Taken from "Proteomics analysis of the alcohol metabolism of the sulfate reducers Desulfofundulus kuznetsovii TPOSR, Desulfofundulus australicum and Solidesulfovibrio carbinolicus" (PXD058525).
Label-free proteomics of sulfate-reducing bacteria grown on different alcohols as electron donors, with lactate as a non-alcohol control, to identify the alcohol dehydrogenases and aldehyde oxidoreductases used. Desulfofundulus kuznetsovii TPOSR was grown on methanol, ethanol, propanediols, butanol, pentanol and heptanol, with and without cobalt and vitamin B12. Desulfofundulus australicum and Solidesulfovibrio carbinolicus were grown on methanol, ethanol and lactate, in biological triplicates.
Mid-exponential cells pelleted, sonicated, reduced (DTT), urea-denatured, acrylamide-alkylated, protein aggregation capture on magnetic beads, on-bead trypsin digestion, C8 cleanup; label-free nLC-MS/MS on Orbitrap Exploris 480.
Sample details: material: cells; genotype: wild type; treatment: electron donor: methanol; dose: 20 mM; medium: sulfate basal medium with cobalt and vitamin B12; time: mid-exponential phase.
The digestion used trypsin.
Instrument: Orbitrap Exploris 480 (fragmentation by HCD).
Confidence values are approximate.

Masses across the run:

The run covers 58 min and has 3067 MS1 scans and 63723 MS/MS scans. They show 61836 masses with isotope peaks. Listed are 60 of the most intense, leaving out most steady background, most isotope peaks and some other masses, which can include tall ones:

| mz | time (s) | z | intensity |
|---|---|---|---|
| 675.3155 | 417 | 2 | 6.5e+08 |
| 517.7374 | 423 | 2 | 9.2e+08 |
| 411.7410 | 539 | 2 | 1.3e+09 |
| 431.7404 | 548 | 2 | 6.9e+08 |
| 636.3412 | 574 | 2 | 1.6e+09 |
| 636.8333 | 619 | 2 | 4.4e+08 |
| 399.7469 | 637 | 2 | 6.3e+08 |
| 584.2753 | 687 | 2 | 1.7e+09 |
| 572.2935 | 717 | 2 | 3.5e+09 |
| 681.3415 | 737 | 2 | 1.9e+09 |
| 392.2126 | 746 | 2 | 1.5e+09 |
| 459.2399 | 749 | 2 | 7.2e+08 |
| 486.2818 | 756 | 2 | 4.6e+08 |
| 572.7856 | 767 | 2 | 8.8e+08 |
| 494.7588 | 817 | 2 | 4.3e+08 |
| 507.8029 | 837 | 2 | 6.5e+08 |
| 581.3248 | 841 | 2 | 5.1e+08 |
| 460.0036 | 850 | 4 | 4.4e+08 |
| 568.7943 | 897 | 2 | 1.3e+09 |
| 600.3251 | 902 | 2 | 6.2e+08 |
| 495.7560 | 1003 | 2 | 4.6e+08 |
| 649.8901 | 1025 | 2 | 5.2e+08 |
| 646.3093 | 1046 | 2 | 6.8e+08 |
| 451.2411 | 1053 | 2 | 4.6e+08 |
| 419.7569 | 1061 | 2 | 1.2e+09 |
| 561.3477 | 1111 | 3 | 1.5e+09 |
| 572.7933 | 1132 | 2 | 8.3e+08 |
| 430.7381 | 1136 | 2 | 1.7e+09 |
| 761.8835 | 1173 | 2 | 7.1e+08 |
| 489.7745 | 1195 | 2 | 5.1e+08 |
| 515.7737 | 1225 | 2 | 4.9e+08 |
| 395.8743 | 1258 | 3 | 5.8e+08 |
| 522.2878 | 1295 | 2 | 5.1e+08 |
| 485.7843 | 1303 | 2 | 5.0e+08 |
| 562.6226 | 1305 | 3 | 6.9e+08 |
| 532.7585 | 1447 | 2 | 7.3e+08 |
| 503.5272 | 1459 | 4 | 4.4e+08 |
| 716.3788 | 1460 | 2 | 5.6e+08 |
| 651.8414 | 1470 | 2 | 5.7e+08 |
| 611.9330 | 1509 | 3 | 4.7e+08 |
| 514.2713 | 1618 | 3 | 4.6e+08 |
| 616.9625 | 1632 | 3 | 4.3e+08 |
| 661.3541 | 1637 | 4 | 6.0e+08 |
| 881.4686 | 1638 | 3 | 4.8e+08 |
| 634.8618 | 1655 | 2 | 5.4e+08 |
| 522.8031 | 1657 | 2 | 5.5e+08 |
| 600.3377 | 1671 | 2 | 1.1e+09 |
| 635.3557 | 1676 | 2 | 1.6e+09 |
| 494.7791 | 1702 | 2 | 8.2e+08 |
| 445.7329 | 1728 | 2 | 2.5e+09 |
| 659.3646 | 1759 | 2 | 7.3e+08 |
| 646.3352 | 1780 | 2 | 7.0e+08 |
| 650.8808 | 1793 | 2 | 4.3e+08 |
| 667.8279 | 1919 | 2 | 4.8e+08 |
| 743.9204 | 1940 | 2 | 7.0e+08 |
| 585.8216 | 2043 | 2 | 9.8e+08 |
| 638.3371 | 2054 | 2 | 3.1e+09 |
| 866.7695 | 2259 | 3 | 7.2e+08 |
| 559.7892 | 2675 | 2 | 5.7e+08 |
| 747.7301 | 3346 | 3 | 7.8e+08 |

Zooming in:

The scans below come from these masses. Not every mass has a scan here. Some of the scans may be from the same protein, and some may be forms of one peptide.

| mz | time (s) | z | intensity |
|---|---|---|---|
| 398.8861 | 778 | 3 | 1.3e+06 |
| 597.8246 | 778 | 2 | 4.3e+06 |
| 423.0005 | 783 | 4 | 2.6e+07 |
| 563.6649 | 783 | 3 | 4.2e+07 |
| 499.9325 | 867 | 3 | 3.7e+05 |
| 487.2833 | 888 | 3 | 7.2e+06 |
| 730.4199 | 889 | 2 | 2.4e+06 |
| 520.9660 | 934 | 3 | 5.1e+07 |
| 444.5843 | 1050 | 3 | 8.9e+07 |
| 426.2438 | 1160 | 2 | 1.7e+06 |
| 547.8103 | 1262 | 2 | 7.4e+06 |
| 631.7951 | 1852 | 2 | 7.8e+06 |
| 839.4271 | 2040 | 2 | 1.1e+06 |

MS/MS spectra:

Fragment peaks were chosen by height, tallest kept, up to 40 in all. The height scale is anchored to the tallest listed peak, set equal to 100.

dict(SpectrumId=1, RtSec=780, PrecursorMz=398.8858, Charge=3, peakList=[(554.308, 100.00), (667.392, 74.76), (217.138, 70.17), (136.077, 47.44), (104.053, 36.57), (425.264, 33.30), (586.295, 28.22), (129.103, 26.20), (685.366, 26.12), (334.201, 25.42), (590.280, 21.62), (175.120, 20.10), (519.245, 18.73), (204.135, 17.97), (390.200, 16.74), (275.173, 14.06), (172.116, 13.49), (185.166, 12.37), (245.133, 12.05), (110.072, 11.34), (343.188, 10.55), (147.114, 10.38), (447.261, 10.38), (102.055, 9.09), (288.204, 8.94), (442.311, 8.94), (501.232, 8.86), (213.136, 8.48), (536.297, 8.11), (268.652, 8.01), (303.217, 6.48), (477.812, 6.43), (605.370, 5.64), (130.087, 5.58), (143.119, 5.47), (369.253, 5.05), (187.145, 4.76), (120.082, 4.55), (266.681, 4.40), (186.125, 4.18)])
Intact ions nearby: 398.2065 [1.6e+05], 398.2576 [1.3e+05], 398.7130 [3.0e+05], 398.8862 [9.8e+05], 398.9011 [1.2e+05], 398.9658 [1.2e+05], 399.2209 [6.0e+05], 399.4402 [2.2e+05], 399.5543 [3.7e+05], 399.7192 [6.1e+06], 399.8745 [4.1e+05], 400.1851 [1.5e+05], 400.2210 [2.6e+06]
ID: TKVLYAEDAGK
Confidence in the match: 0.99
Runners-up: none
Ion assignments: y1 = 147.114; y2 = 204.135; y3 = 275.173; y4 = 390.200; y5 = 519.245; y6 = 590.280; b5 = 605.370; y1-H2O = 129.103; y1-NH3 = 130.087; y2-H2O = 186.125; y5-H2O = 501.232; VLYA internal = 447.261; imm. E = 102.055; imm. Y = 136.077

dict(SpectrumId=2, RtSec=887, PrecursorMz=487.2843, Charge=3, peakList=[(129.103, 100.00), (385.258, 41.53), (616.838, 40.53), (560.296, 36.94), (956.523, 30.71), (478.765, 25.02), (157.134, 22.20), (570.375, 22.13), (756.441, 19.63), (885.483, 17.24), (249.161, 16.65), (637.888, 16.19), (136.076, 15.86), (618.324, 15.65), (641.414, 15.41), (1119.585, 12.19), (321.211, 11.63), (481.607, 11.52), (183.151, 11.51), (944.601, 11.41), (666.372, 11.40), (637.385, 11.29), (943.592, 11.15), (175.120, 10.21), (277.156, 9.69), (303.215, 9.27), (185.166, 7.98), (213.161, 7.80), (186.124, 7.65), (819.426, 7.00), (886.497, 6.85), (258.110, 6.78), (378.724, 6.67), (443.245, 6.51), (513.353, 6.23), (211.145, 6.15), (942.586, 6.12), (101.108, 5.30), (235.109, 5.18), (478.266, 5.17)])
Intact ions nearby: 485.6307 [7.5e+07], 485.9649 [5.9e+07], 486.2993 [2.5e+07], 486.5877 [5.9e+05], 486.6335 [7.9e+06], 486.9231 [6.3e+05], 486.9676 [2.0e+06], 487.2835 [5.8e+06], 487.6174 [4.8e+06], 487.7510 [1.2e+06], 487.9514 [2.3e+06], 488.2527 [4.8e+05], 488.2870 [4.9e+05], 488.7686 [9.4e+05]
ID: KVLYAEDAGKPLR
Confidence in the match: 0.99
Runners-up: none
Ion assignments: y1 = 175.120; y3 = 385.258; y4 = 513.353; y5 = 570.375; y6 = 641.414; y6++ = 321.211; y7 = 756.441; y7++ = 378.724; y8 = 885.483; y8++ = 443.245; y9 = 956.523; y9++ = 478.765; y10 = 1119.585; y10++ = 560.296; y11++ = 616.838; y12++ = 666.372; b7 = 819.426; b2-NH3 = 211.145; a1 = 101.108; precursor-NH3+++ = 481.607; VL-CO internal = 185.166; GK internal = 186.124; VL internal = 213.161; YA internal = 235.109; LY-CO internal = 249.161; LY internal = 277.156; imm. Y = 136.076

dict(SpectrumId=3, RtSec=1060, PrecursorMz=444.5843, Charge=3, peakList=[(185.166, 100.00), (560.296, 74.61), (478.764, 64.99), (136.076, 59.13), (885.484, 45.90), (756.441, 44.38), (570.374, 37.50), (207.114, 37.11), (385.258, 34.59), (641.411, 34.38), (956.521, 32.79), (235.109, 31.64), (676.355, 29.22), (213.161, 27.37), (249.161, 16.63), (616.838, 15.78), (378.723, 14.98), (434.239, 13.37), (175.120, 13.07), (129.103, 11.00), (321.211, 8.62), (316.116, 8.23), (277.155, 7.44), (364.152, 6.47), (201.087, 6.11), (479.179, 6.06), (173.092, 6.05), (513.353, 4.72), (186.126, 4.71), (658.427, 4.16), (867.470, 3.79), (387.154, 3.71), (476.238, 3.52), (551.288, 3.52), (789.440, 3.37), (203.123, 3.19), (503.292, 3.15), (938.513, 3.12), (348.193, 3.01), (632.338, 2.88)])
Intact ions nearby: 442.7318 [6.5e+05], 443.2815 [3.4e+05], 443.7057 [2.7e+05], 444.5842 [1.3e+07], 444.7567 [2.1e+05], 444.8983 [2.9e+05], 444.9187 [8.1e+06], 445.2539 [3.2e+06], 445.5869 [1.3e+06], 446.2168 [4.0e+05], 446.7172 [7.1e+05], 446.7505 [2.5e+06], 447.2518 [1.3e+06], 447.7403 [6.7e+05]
Against scan 2, the neutral mass is about 128.10 Da lighter. The peaks in common include that scan's y6++, y7, y7++, y8, y9, y9++, y10++ and y11++.
ID: VLYAEDAGKPLR
Confidence in the match: 0.99
Runners-up: none
Ion assignments: y1 = 175.120; y3 = 385.258; y4 = 513.353; y5 = 570.374; y6 = 641.411; y6++ = 321.211; y7 = 756.441; y7++ = 378.723; y8 = 885.484; y9 = 956.521; y9++ = 478.764; y10++ = 560.296; y11++ = 616.838; b2 = 213.161; y8-H2O = 867.470; y8-H2O++ = 434.239; y9-H2O = 938.513; y10-H2O++ = 551.288; a2 = 185.166; AE-CO internal = 173.092; GK internal = 186.126; AE internal = 201.087; YA-CO internal = 207.114; YA internal = 235.109; LY-CO internal = 249.161; LY internal = 277.155; AED internal = 316.116; LYA internal = 348.193; YAE internal = 364.152; AEDA internal = 387.154; YAED internal = 479.179; imm. Y = 136.076

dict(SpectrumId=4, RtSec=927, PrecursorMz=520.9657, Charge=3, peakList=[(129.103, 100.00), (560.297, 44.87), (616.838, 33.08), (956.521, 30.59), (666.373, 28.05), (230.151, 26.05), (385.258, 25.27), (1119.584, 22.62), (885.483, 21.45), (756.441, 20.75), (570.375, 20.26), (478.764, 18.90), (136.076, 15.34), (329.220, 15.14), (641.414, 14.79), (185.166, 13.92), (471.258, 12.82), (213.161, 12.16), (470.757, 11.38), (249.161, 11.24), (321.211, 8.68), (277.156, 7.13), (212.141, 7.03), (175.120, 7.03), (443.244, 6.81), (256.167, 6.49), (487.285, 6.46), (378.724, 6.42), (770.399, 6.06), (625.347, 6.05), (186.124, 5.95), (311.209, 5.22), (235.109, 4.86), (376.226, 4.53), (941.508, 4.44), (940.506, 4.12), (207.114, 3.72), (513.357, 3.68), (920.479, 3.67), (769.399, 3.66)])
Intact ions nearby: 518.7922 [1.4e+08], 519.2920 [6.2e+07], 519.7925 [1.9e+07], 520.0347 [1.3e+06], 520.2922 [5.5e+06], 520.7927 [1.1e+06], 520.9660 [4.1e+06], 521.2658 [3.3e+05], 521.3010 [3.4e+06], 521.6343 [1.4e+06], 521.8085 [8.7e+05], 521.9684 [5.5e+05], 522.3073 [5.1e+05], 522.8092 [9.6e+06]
Compared with scan 2, this peptide measures about 101.04 Da heavier. Recurring here: scan 2's y8, y8++, y9, y9++, y10, y10++, y11++ and y12++. Moved by the same mass: that scan's b7 to 920.479 (b8 here).
ID: TKVLYAEDAGKPLR
Confidence in the match: 0.99
Runners-up: none
Ion assignments: y1 = 175.120; y3 = 385.258; y4 = 513.357; y5 = 570.375; y6 = 641.414; y6++ = 321.211; y7 = 756.441; y7++ = 378.724; y8 = 885.483; y8++ = 443.244; y9 = 956.521; y9++ = 478.764; y10 = 1119.584; y10++ = 560.297; y11++ = 616.838; y12++ = 666.373; y13+++ = 487.285; b2 = 230.151; b3 = 329.220; b8 = 920.479; b2-H2O = 212.141; b3-H2O = 311.209; VL-CO internal = 185.166; GK internal = 186.124; YA-CO internal = 207.114; VL internal = 213.161; YA internal = 235.109; LY-CO internal = 249.161; LY internal = 277.156; VLY internal = 376.226; imm. Y = 136.076

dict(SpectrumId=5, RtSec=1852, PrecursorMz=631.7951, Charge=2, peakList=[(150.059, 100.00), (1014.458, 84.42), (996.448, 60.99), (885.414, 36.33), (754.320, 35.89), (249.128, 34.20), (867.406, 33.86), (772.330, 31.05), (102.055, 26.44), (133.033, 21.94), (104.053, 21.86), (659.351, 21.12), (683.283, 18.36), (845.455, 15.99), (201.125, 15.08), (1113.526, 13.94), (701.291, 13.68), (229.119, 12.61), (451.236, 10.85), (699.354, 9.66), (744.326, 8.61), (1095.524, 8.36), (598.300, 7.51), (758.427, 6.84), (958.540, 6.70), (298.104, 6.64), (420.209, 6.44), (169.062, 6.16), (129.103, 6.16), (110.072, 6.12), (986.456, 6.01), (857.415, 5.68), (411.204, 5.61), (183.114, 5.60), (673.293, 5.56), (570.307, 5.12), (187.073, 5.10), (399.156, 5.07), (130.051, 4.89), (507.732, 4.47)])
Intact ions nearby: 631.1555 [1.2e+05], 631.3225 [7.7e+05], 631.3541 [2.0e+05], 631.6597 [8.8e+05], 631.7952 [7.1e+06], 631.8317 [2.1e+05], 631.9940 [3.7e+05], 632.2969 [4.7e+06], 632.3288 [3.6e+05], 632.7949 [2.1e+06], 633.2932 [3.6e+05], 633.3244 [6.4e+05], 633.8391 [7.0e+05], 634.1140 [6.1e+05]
ID: EGETFHAIEVM
Confidence in the match: 0.99
Runners-up: none
Ion assignments: y1 = 150.059; y2 = 249.128; y6 = 699.354; b2 = 187.073; b6 = 701.291; b7 = 772.330; b8 = 885.414; b9 = 1014.458; b9++ = 507.732; b10 = 1113.526; b2-H2O = 169.062; b3-H2O = 298.104; b4-H2O = 399.156; b6-H2O = 683.283; b7-H2O = 754.320; b8-H2O = 867.406; b9-H2O = 996.448; b10-H2O = 1095.524; a1 = 102.055; a6 = 673.293; a8 = 857.415; a9 = 986.456; EV-CO internal = 201.125; EV internal = 229.119; imm. M = 104.053; imm. H = 110.072

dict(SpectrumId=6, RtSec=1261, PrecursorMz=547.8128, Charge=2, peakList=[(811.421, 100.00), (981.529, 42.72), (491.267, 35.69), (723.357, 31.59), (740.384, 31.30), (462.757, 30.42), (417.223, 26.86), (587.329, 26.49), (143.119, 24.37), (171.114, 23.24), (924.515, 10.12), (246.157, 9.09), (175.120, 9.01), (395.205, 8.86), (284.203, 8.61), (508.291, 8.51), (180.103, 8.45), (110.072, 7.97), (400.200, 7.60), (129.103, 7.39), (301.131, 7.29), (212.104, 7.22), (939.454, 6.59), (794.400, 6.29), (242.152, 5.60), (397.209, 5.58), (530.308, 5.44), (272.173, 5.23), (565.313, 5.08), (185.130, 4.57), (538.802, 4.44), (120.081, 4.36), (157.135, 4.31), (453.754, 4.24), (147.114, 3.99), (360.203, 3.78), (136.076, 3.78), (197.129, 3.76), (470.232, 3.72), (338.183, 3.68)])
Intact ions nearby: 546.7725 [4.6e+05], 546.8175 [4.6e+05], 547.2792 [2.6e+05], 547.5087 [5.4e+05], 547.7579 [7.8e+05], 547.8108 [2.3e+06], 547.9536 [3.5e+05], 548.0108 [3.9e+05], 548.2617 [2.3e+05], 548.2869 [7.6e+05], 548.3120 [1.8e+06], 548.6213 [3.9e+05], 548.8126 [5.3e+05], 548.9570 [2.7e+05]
ID: IGIAH(+15.99)GLGNAR
Confidence in the match: 0.90
Runners-up: none
Ion assignments: y1 = 175.120; y2 = 246.157; y3 = 360.203; y4 = 417.223; y5 = 530.308; y6 = 587.329; y7 = 740.384; y8 = 811.421; y9 = 924.515; y9++ = 462.757; y10 = 981.529; y10++ = 491.267; b2 = 171.114; b5 = 508.291; b6 = 565.313; y4-NH3 = 400.200; y7-NH3 = 723.357; y8-NH3 = 794.400; a2 = 143.119; precursor-H2O++ = 538.802; IA-CO internal = 157.135; IA internal = 185.130; GIA internal = 242.152; IAH(+15.99) internal = 338.183; GIAH(+15.99) internal = 395.205; imm. H = 110.072

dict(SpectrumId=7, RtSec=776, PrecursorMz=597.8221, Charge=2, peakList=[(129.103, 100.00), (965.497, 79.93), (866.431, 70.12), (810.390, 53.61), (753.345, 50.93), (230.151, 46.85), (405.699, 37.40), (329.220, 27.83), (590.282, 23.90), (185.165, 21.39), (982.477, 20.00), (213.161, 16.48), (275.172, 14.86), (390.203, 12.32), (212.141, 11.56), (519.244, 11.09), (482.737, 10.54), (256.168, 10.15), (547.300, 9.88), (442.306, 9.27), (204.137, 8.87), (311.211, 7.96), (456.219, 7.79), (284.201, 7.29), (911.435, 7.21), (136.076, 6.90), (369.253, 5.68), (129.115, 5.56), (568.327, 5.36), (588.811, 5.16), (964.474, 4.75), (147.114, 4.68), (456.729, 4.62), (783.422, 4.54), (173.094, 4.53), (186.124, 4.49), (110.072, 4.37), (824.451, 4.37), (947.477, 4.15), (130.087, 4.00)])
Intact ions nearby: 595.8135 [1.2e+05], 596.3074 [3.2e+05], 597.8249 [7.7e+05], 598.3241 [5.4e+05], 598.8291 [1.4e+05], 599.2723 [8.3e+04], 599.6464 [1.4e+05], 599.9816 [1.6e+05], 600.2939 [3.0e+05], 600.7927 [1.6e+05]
Same neutral mass as scan 1, at another charge and at about the same time. The peaks in common include scan 1's y1, y2, y3, y4, y5 and y6.
ID: TKVLYAEDAGK
Confidence in the match: 0.99
Runners-up: none
Ion assignments: y1 = 147.114; y2 = 204.137; y3 = 275.172; y4 = 390.203; y5 = 519.244; y6 = 590.282; y7 = 753.345; y8 = 866.431; y9 = 965.497; y10++ = 547.300; b2 = 230.151; b3 = 329.220; b4 = 442.306; y1-H2O = 129.103; y1-NH3 = 130.087; y2-H2O = 186.124; y9-H2O = 947.477; b2-H2O = 212.141; b3-H2O = 311.211; VL-CO internal = 185.165; VL internal = 213.161; imm. Y = 136.076

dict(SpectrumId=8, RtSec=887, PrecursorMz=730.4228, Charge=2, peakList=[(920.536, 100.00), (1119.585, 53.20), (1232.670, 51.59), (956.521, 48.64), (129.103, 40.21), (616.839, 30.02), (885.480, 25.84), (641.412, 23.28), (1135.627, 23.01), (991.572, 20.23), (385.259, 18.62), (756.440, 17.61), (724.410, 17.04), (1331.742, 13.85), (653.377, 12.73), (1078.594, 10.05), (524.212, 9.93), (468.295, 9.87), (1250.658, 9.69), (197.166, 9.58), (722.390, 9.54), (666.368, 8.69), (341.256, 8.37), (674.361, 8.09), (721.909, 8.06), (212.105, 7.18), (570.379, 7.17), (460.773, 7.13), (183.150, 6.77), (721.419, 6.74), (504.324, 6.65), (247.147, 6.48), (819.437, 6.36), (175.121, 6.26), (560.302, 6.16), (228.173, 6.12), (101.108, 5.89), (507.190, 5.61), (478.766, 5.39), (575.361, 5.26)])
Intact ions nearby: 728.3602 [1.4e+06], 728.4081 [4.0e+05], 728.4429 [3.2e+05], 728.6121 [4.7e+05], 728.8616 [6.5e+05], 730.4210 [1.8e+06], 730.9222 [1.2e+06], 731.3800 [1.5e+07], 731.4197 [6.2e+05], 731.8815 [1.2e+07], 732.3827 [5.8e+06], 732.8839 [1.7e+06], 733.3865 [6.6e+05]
The same neutral mass as scan 2, at another charge and at about the same time. The peaks in common include scan 2's y7, y8, y9, y9++, y10, y10++, y11++ and y12++.
ID: KVLYAEDAGKPLR
Confidence in the match: 0.99
Runners-up: none
Ion assignments: y1 = 175.121; y3 = 385.259; y5 = 570.379; y6 = 641.412; y7 = 756.440; y8 = 885.480; y9 = 956.521; y9++ = 478.766; y10 = 1119.585; y10++ = 560.302; y11 = 1232.670; y11++ = 616.839; y12 = 1331.742; y12++ = 666.368; b2 = 228.173; b3 = 341.256; b4 = 504.324; b5 = 575.361; b7 = 819.437; a1 = 101.108; precursor-H2O++ = 721.419; precursor-NH3++ = 721.909

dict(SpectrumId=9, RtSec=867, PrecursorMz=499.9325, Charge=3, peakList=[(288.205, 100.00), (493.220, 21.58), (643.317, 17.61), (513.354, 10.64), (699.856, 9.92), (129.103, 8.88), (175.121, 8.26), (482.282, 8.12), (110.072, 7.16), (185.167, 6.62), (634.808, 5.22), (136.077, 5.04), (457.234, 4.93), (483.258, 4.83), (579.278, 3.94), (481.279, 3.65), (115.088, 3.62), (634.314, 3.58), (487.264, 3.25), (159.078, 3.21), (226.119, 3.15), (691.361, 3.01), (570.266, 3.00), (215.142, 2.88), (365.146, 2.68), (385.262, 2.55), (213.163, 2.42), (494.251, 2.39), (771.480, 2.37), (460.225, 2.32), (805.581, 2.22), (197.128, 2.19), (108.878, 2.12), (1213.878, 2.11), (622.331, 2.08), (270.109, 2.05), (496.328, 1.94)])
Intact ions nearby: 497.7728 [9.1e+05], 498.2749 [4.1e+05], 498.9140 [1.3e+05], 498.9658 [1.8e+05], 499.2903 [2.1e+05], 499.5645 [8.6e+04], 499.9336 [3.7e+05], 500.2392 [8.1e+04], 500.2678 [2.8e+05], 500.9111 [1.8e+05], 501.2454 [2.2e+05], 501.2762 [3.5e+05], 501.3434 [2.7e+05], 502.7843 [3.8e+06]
ID: VLYAEDAGKPLRK plus a calcium ion in place of two protons (+37.947 Da), site not determined
Confidence in the match: 0.40
Runners-up: none
Ion assignments: y4 = 513.354; y7++ = 385.262; y11++ = 643.317; y12++ = 699.856; b2 = 213.163; b9++ = 493.220; y1-H2O = 129.103; y4-NH3 = 496.328; y11-H2O++ = 634.314; y11-NH3++ = 634.808; y12-NH3++ = 691.361; a2 = 185.167; precursor-NH3+++ = 494.251; imm. Y = 136.077

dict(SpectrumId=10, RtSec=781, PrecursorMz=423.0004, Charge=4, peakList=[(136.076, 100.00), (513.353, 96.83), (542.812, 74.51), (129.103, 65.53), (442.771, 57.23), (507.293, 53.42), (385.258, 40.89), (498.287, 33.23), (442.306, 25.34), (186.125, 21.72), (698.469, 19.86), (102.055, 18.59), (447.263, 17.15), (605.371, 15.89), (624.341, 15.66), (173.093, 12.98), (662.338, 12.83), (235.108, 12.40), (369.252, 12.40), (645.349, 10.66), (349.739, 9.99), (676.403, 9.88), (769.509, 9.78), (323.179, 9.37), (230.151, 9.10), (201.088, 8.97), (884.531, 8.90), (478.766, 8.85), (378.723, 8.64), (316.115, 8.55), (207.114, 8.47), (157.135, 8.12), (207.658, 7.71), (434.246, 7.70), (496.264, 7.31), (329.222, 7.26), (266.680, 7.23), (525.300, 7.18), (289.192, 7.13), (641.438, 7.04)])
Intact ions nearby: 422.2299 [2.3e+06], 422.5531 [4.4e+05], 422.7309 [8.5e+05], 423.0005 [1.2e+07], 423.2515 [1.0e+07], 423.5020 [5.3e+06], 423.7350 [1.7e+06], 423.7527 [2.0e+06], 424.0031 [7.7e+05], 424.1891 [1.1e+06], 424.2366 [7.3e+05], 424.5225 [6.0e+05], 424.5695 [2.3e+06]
Relative to scan 4, this peptide measures about 128.10 Da heavier. Shared peaks include scan 4's b2 and b3. Moved by the same mass, divided by the ion's charge: scan 4's y3 to 513.353 (y4 here), y5 to 698.469 (y6 here), y6 to 769.509 (y7 here), y6++ to 385.258 (y7++ here), y7 to 884.531 (y8 here).
ID: TKVLYAEDAGKPLRK
Confidence in the match: 0.99
Runners-up: none
Ion assignments: y4 = 513.353; y6 = 698.469; y6++ = 349.739; y7 = 769.509; y7++ = 385.258; y8 = 884.531; y8++ = 442.771; y9++ = 507.293; y10++ = 542.812; y11++ = 624.341; b2 = 230.151; b3 = 329.222; b4 = 442.306; b5 = 605.371; b6 = 676.403; b9++ = 496.264; y1-H2O = 129.103; y9-H2O++ = 498.287; AE-CO internal = 173.093; GK internal = 186.125; AE internal = 201.088; YA-CO internal = 207.114; YA internal = 235.108; AED internal = 316.115; VLYA internal = 447.263; imm. E = 102.055; imm. Y = 136.076

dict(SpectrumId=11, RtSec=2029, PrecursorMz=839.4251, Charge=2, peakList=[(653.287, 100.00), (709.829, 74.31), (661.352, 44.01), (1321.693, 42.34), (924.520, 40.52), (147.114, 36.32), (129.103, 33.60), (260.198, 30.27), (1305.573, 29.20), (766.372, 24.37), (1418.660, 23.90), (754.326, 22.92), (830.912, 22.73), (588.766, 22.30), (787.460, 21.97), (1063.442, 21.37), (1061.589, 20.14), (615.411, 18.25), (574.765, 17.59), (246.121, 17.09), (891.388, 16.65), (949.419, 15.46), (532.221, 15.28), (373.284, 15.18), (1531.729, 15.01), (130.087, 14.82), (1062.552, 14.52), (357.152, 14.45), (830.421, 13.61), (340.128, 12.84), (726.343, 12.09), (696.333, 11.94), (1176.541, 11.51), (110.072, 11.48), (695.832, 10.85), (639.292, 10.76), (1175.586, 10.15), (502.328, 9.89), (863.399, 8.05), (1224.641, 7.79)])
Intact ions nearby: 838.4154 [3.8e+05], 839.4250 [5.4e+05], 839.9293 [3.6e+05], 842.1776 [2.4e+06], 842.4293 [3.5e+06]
ID: GGGGQPYHHGDIELLK
Confidence in the match: 0.99
Runners-up: none
Ion assignments: y1 = 147.114; y2 = 260.198; y3 = 373.284; y4 = 502.328; y5 = 615.411; y7 = 787.460; y8 = 924.520; y9 = 1061.589; y10 = 1224.641; y11 = 1321.693; y11++ = 661.352; b5 = 357.152; b8 = 754.326; b9 = 891.388; b11 = 1063.442; b11++ = 532.221; b12 = 1176.541; b12++ = 588.766; b13 = 1305.573; b13++ = 653.287; b14 = 1418.660; b14++ = 709.829; b15 = 1531.729; b15++ = 766.372; y1-H2O = 129.103; y1-NH3 = 130.087; b5-NH3 = 340.128; a9 = 863.399; precursor-H2O++ = 830.421; precursor-NH3++ = 830.912; imm. H = 110.072

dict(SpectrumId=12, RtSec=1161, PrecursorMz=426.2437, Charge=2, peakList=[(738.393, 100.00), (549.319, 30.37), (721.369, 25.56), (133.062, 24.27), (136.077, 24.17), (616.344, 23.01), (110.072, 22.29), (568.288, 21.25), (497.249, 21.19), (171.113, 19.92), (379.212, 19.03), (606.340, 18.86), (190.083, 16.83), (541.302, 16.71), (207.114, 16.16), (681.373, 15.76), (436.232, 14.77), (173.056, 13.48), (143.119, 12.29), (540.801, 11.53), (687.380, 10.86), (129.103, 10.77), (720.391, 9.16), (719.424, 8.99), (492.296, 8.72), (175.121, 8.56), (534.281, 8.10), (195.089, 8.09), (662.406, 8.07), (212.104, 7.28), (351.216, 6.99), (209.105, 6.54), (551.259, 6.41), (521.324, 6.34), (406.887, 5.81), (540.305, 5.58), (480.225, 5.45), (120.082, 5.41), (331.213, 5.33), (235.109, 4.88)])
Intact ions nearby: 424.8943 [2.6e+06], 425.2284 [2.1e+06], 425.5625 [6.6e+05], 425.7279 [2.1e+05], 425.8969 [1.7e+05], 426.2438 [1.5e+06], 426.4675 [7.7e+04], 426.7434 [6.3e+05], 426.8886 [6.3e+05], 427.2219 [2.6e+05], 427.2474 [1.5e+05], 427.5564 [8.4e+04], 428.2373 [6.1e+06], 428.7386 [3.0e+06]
Against scan 6, the neutral mass is about 243.14 Da lighter. Shared peaks include scan 6's b2. Shifted by that mass: that scan's y7 to 497.249 (y5 here), y8 to 568.288 (y6 here), y9 to 681.373 (y7 here), y10 to 738.393 (y8 here).
ID: IGIAHGLGN
Confidence in the match: 0.99
Runners-up: none
Ion assignments: y1 = 133.062; y2 = 190.083; y5 = 497.249; y6 = 568.288; y7 = 681.373; y8 = 738.393; b2 = 171.113; b5 = 492.296; b6 = 549.319; b7 = 662.406; b8 = 719.424; y2-NH3 = 173.056; y5-NH3 = 480.225; y6-NH3 = 551.259; y8-NH3 = 721.369; b8-H2O++ = 351.216; a2 = 143.119; a6 = 521.324; HG internal = 195.089; AH internal = 209.105; GIAH internal = 379.212; imm. H = 110.072

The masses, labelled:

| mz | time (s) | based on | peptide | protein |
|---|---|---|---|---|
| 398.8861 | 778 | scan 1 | TKVLYAEDAGK | NADH:ubiquinone oxidoreductase (A0A4V0YQC9) |
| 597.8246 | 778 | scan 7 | TKVLYAEDAGK | NADH:ubiquinone oxidoreductase (A0A4V0YQC9) |
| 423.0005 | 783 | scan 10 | TKVLYAEDAGKPLRK | NADH:ubiquinone oxidoreductase (A0A4V0YQC9) |
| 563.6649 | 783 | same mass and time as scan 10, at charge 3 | TKVLYAEDAGKPLRK | NADH:ubiquinone oxidoreductase (A0A4V0YQC9) |
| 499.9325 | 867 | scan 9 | VLYAEDAGKPLRK with a calcium ion in place of two protons (+37.947 Da) (unlocalised) (only a guess) | NADH:ubiquinone oxidoreductase (A0A4V0YQC9), if the peptide is right |
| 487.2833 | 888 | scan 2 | KVLYAEDAGKPLR | NADH:ubiquinone oxidoreductase (A0A4V0YQC9) |
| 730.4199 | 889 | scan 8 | KVLYAEDAGKPLR | NADH:ubiquinone oxidoreductase (A0A4V0YQC9) |
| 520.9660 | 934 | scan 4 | TKVLYAEDAGKPLR | NADH:ubiquinone oxidoreductase (A0A4V0YQC9) |
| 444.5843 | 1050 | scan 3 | VLYAEDAGKPLR | NADH:ubiquinone oxidoreductase (A0A4V0YQC9) |
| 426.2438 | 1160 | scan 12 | IGIAHGLGN | NADH:ubiquinone oxidoreductase (A0A4V0YQC9) |
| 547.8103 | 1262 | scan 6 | IGIAH(+15.99)GLGNAR | NADH:ubiquinone oxidoreductase (A0A4V0YQC9) |
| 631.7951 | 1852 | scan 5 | EGETFHAIEVM | NADH:ubiquinone oxidoreductase (A0A4V0YQC9) |
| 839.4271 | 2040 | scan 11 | GGGGQPYHHGDIELLK | NADH:ubiquinone oxidoreductase (A0A4V0YQC9) |

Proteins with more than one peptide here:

- Scans 1, 2, 3, 4, 5, 6, 7, 8, 10, 11 and 12: 9 peptides of NADH:ubiquinone oxidoreductase (C3Y92_00840, A0A4V0YQC9, Solidesulfovibrio carbinolicus). These scans cover residues 480-490, 498-508, 516-531 and 534-548 of its 585 residues. Scan 9 may belong here too.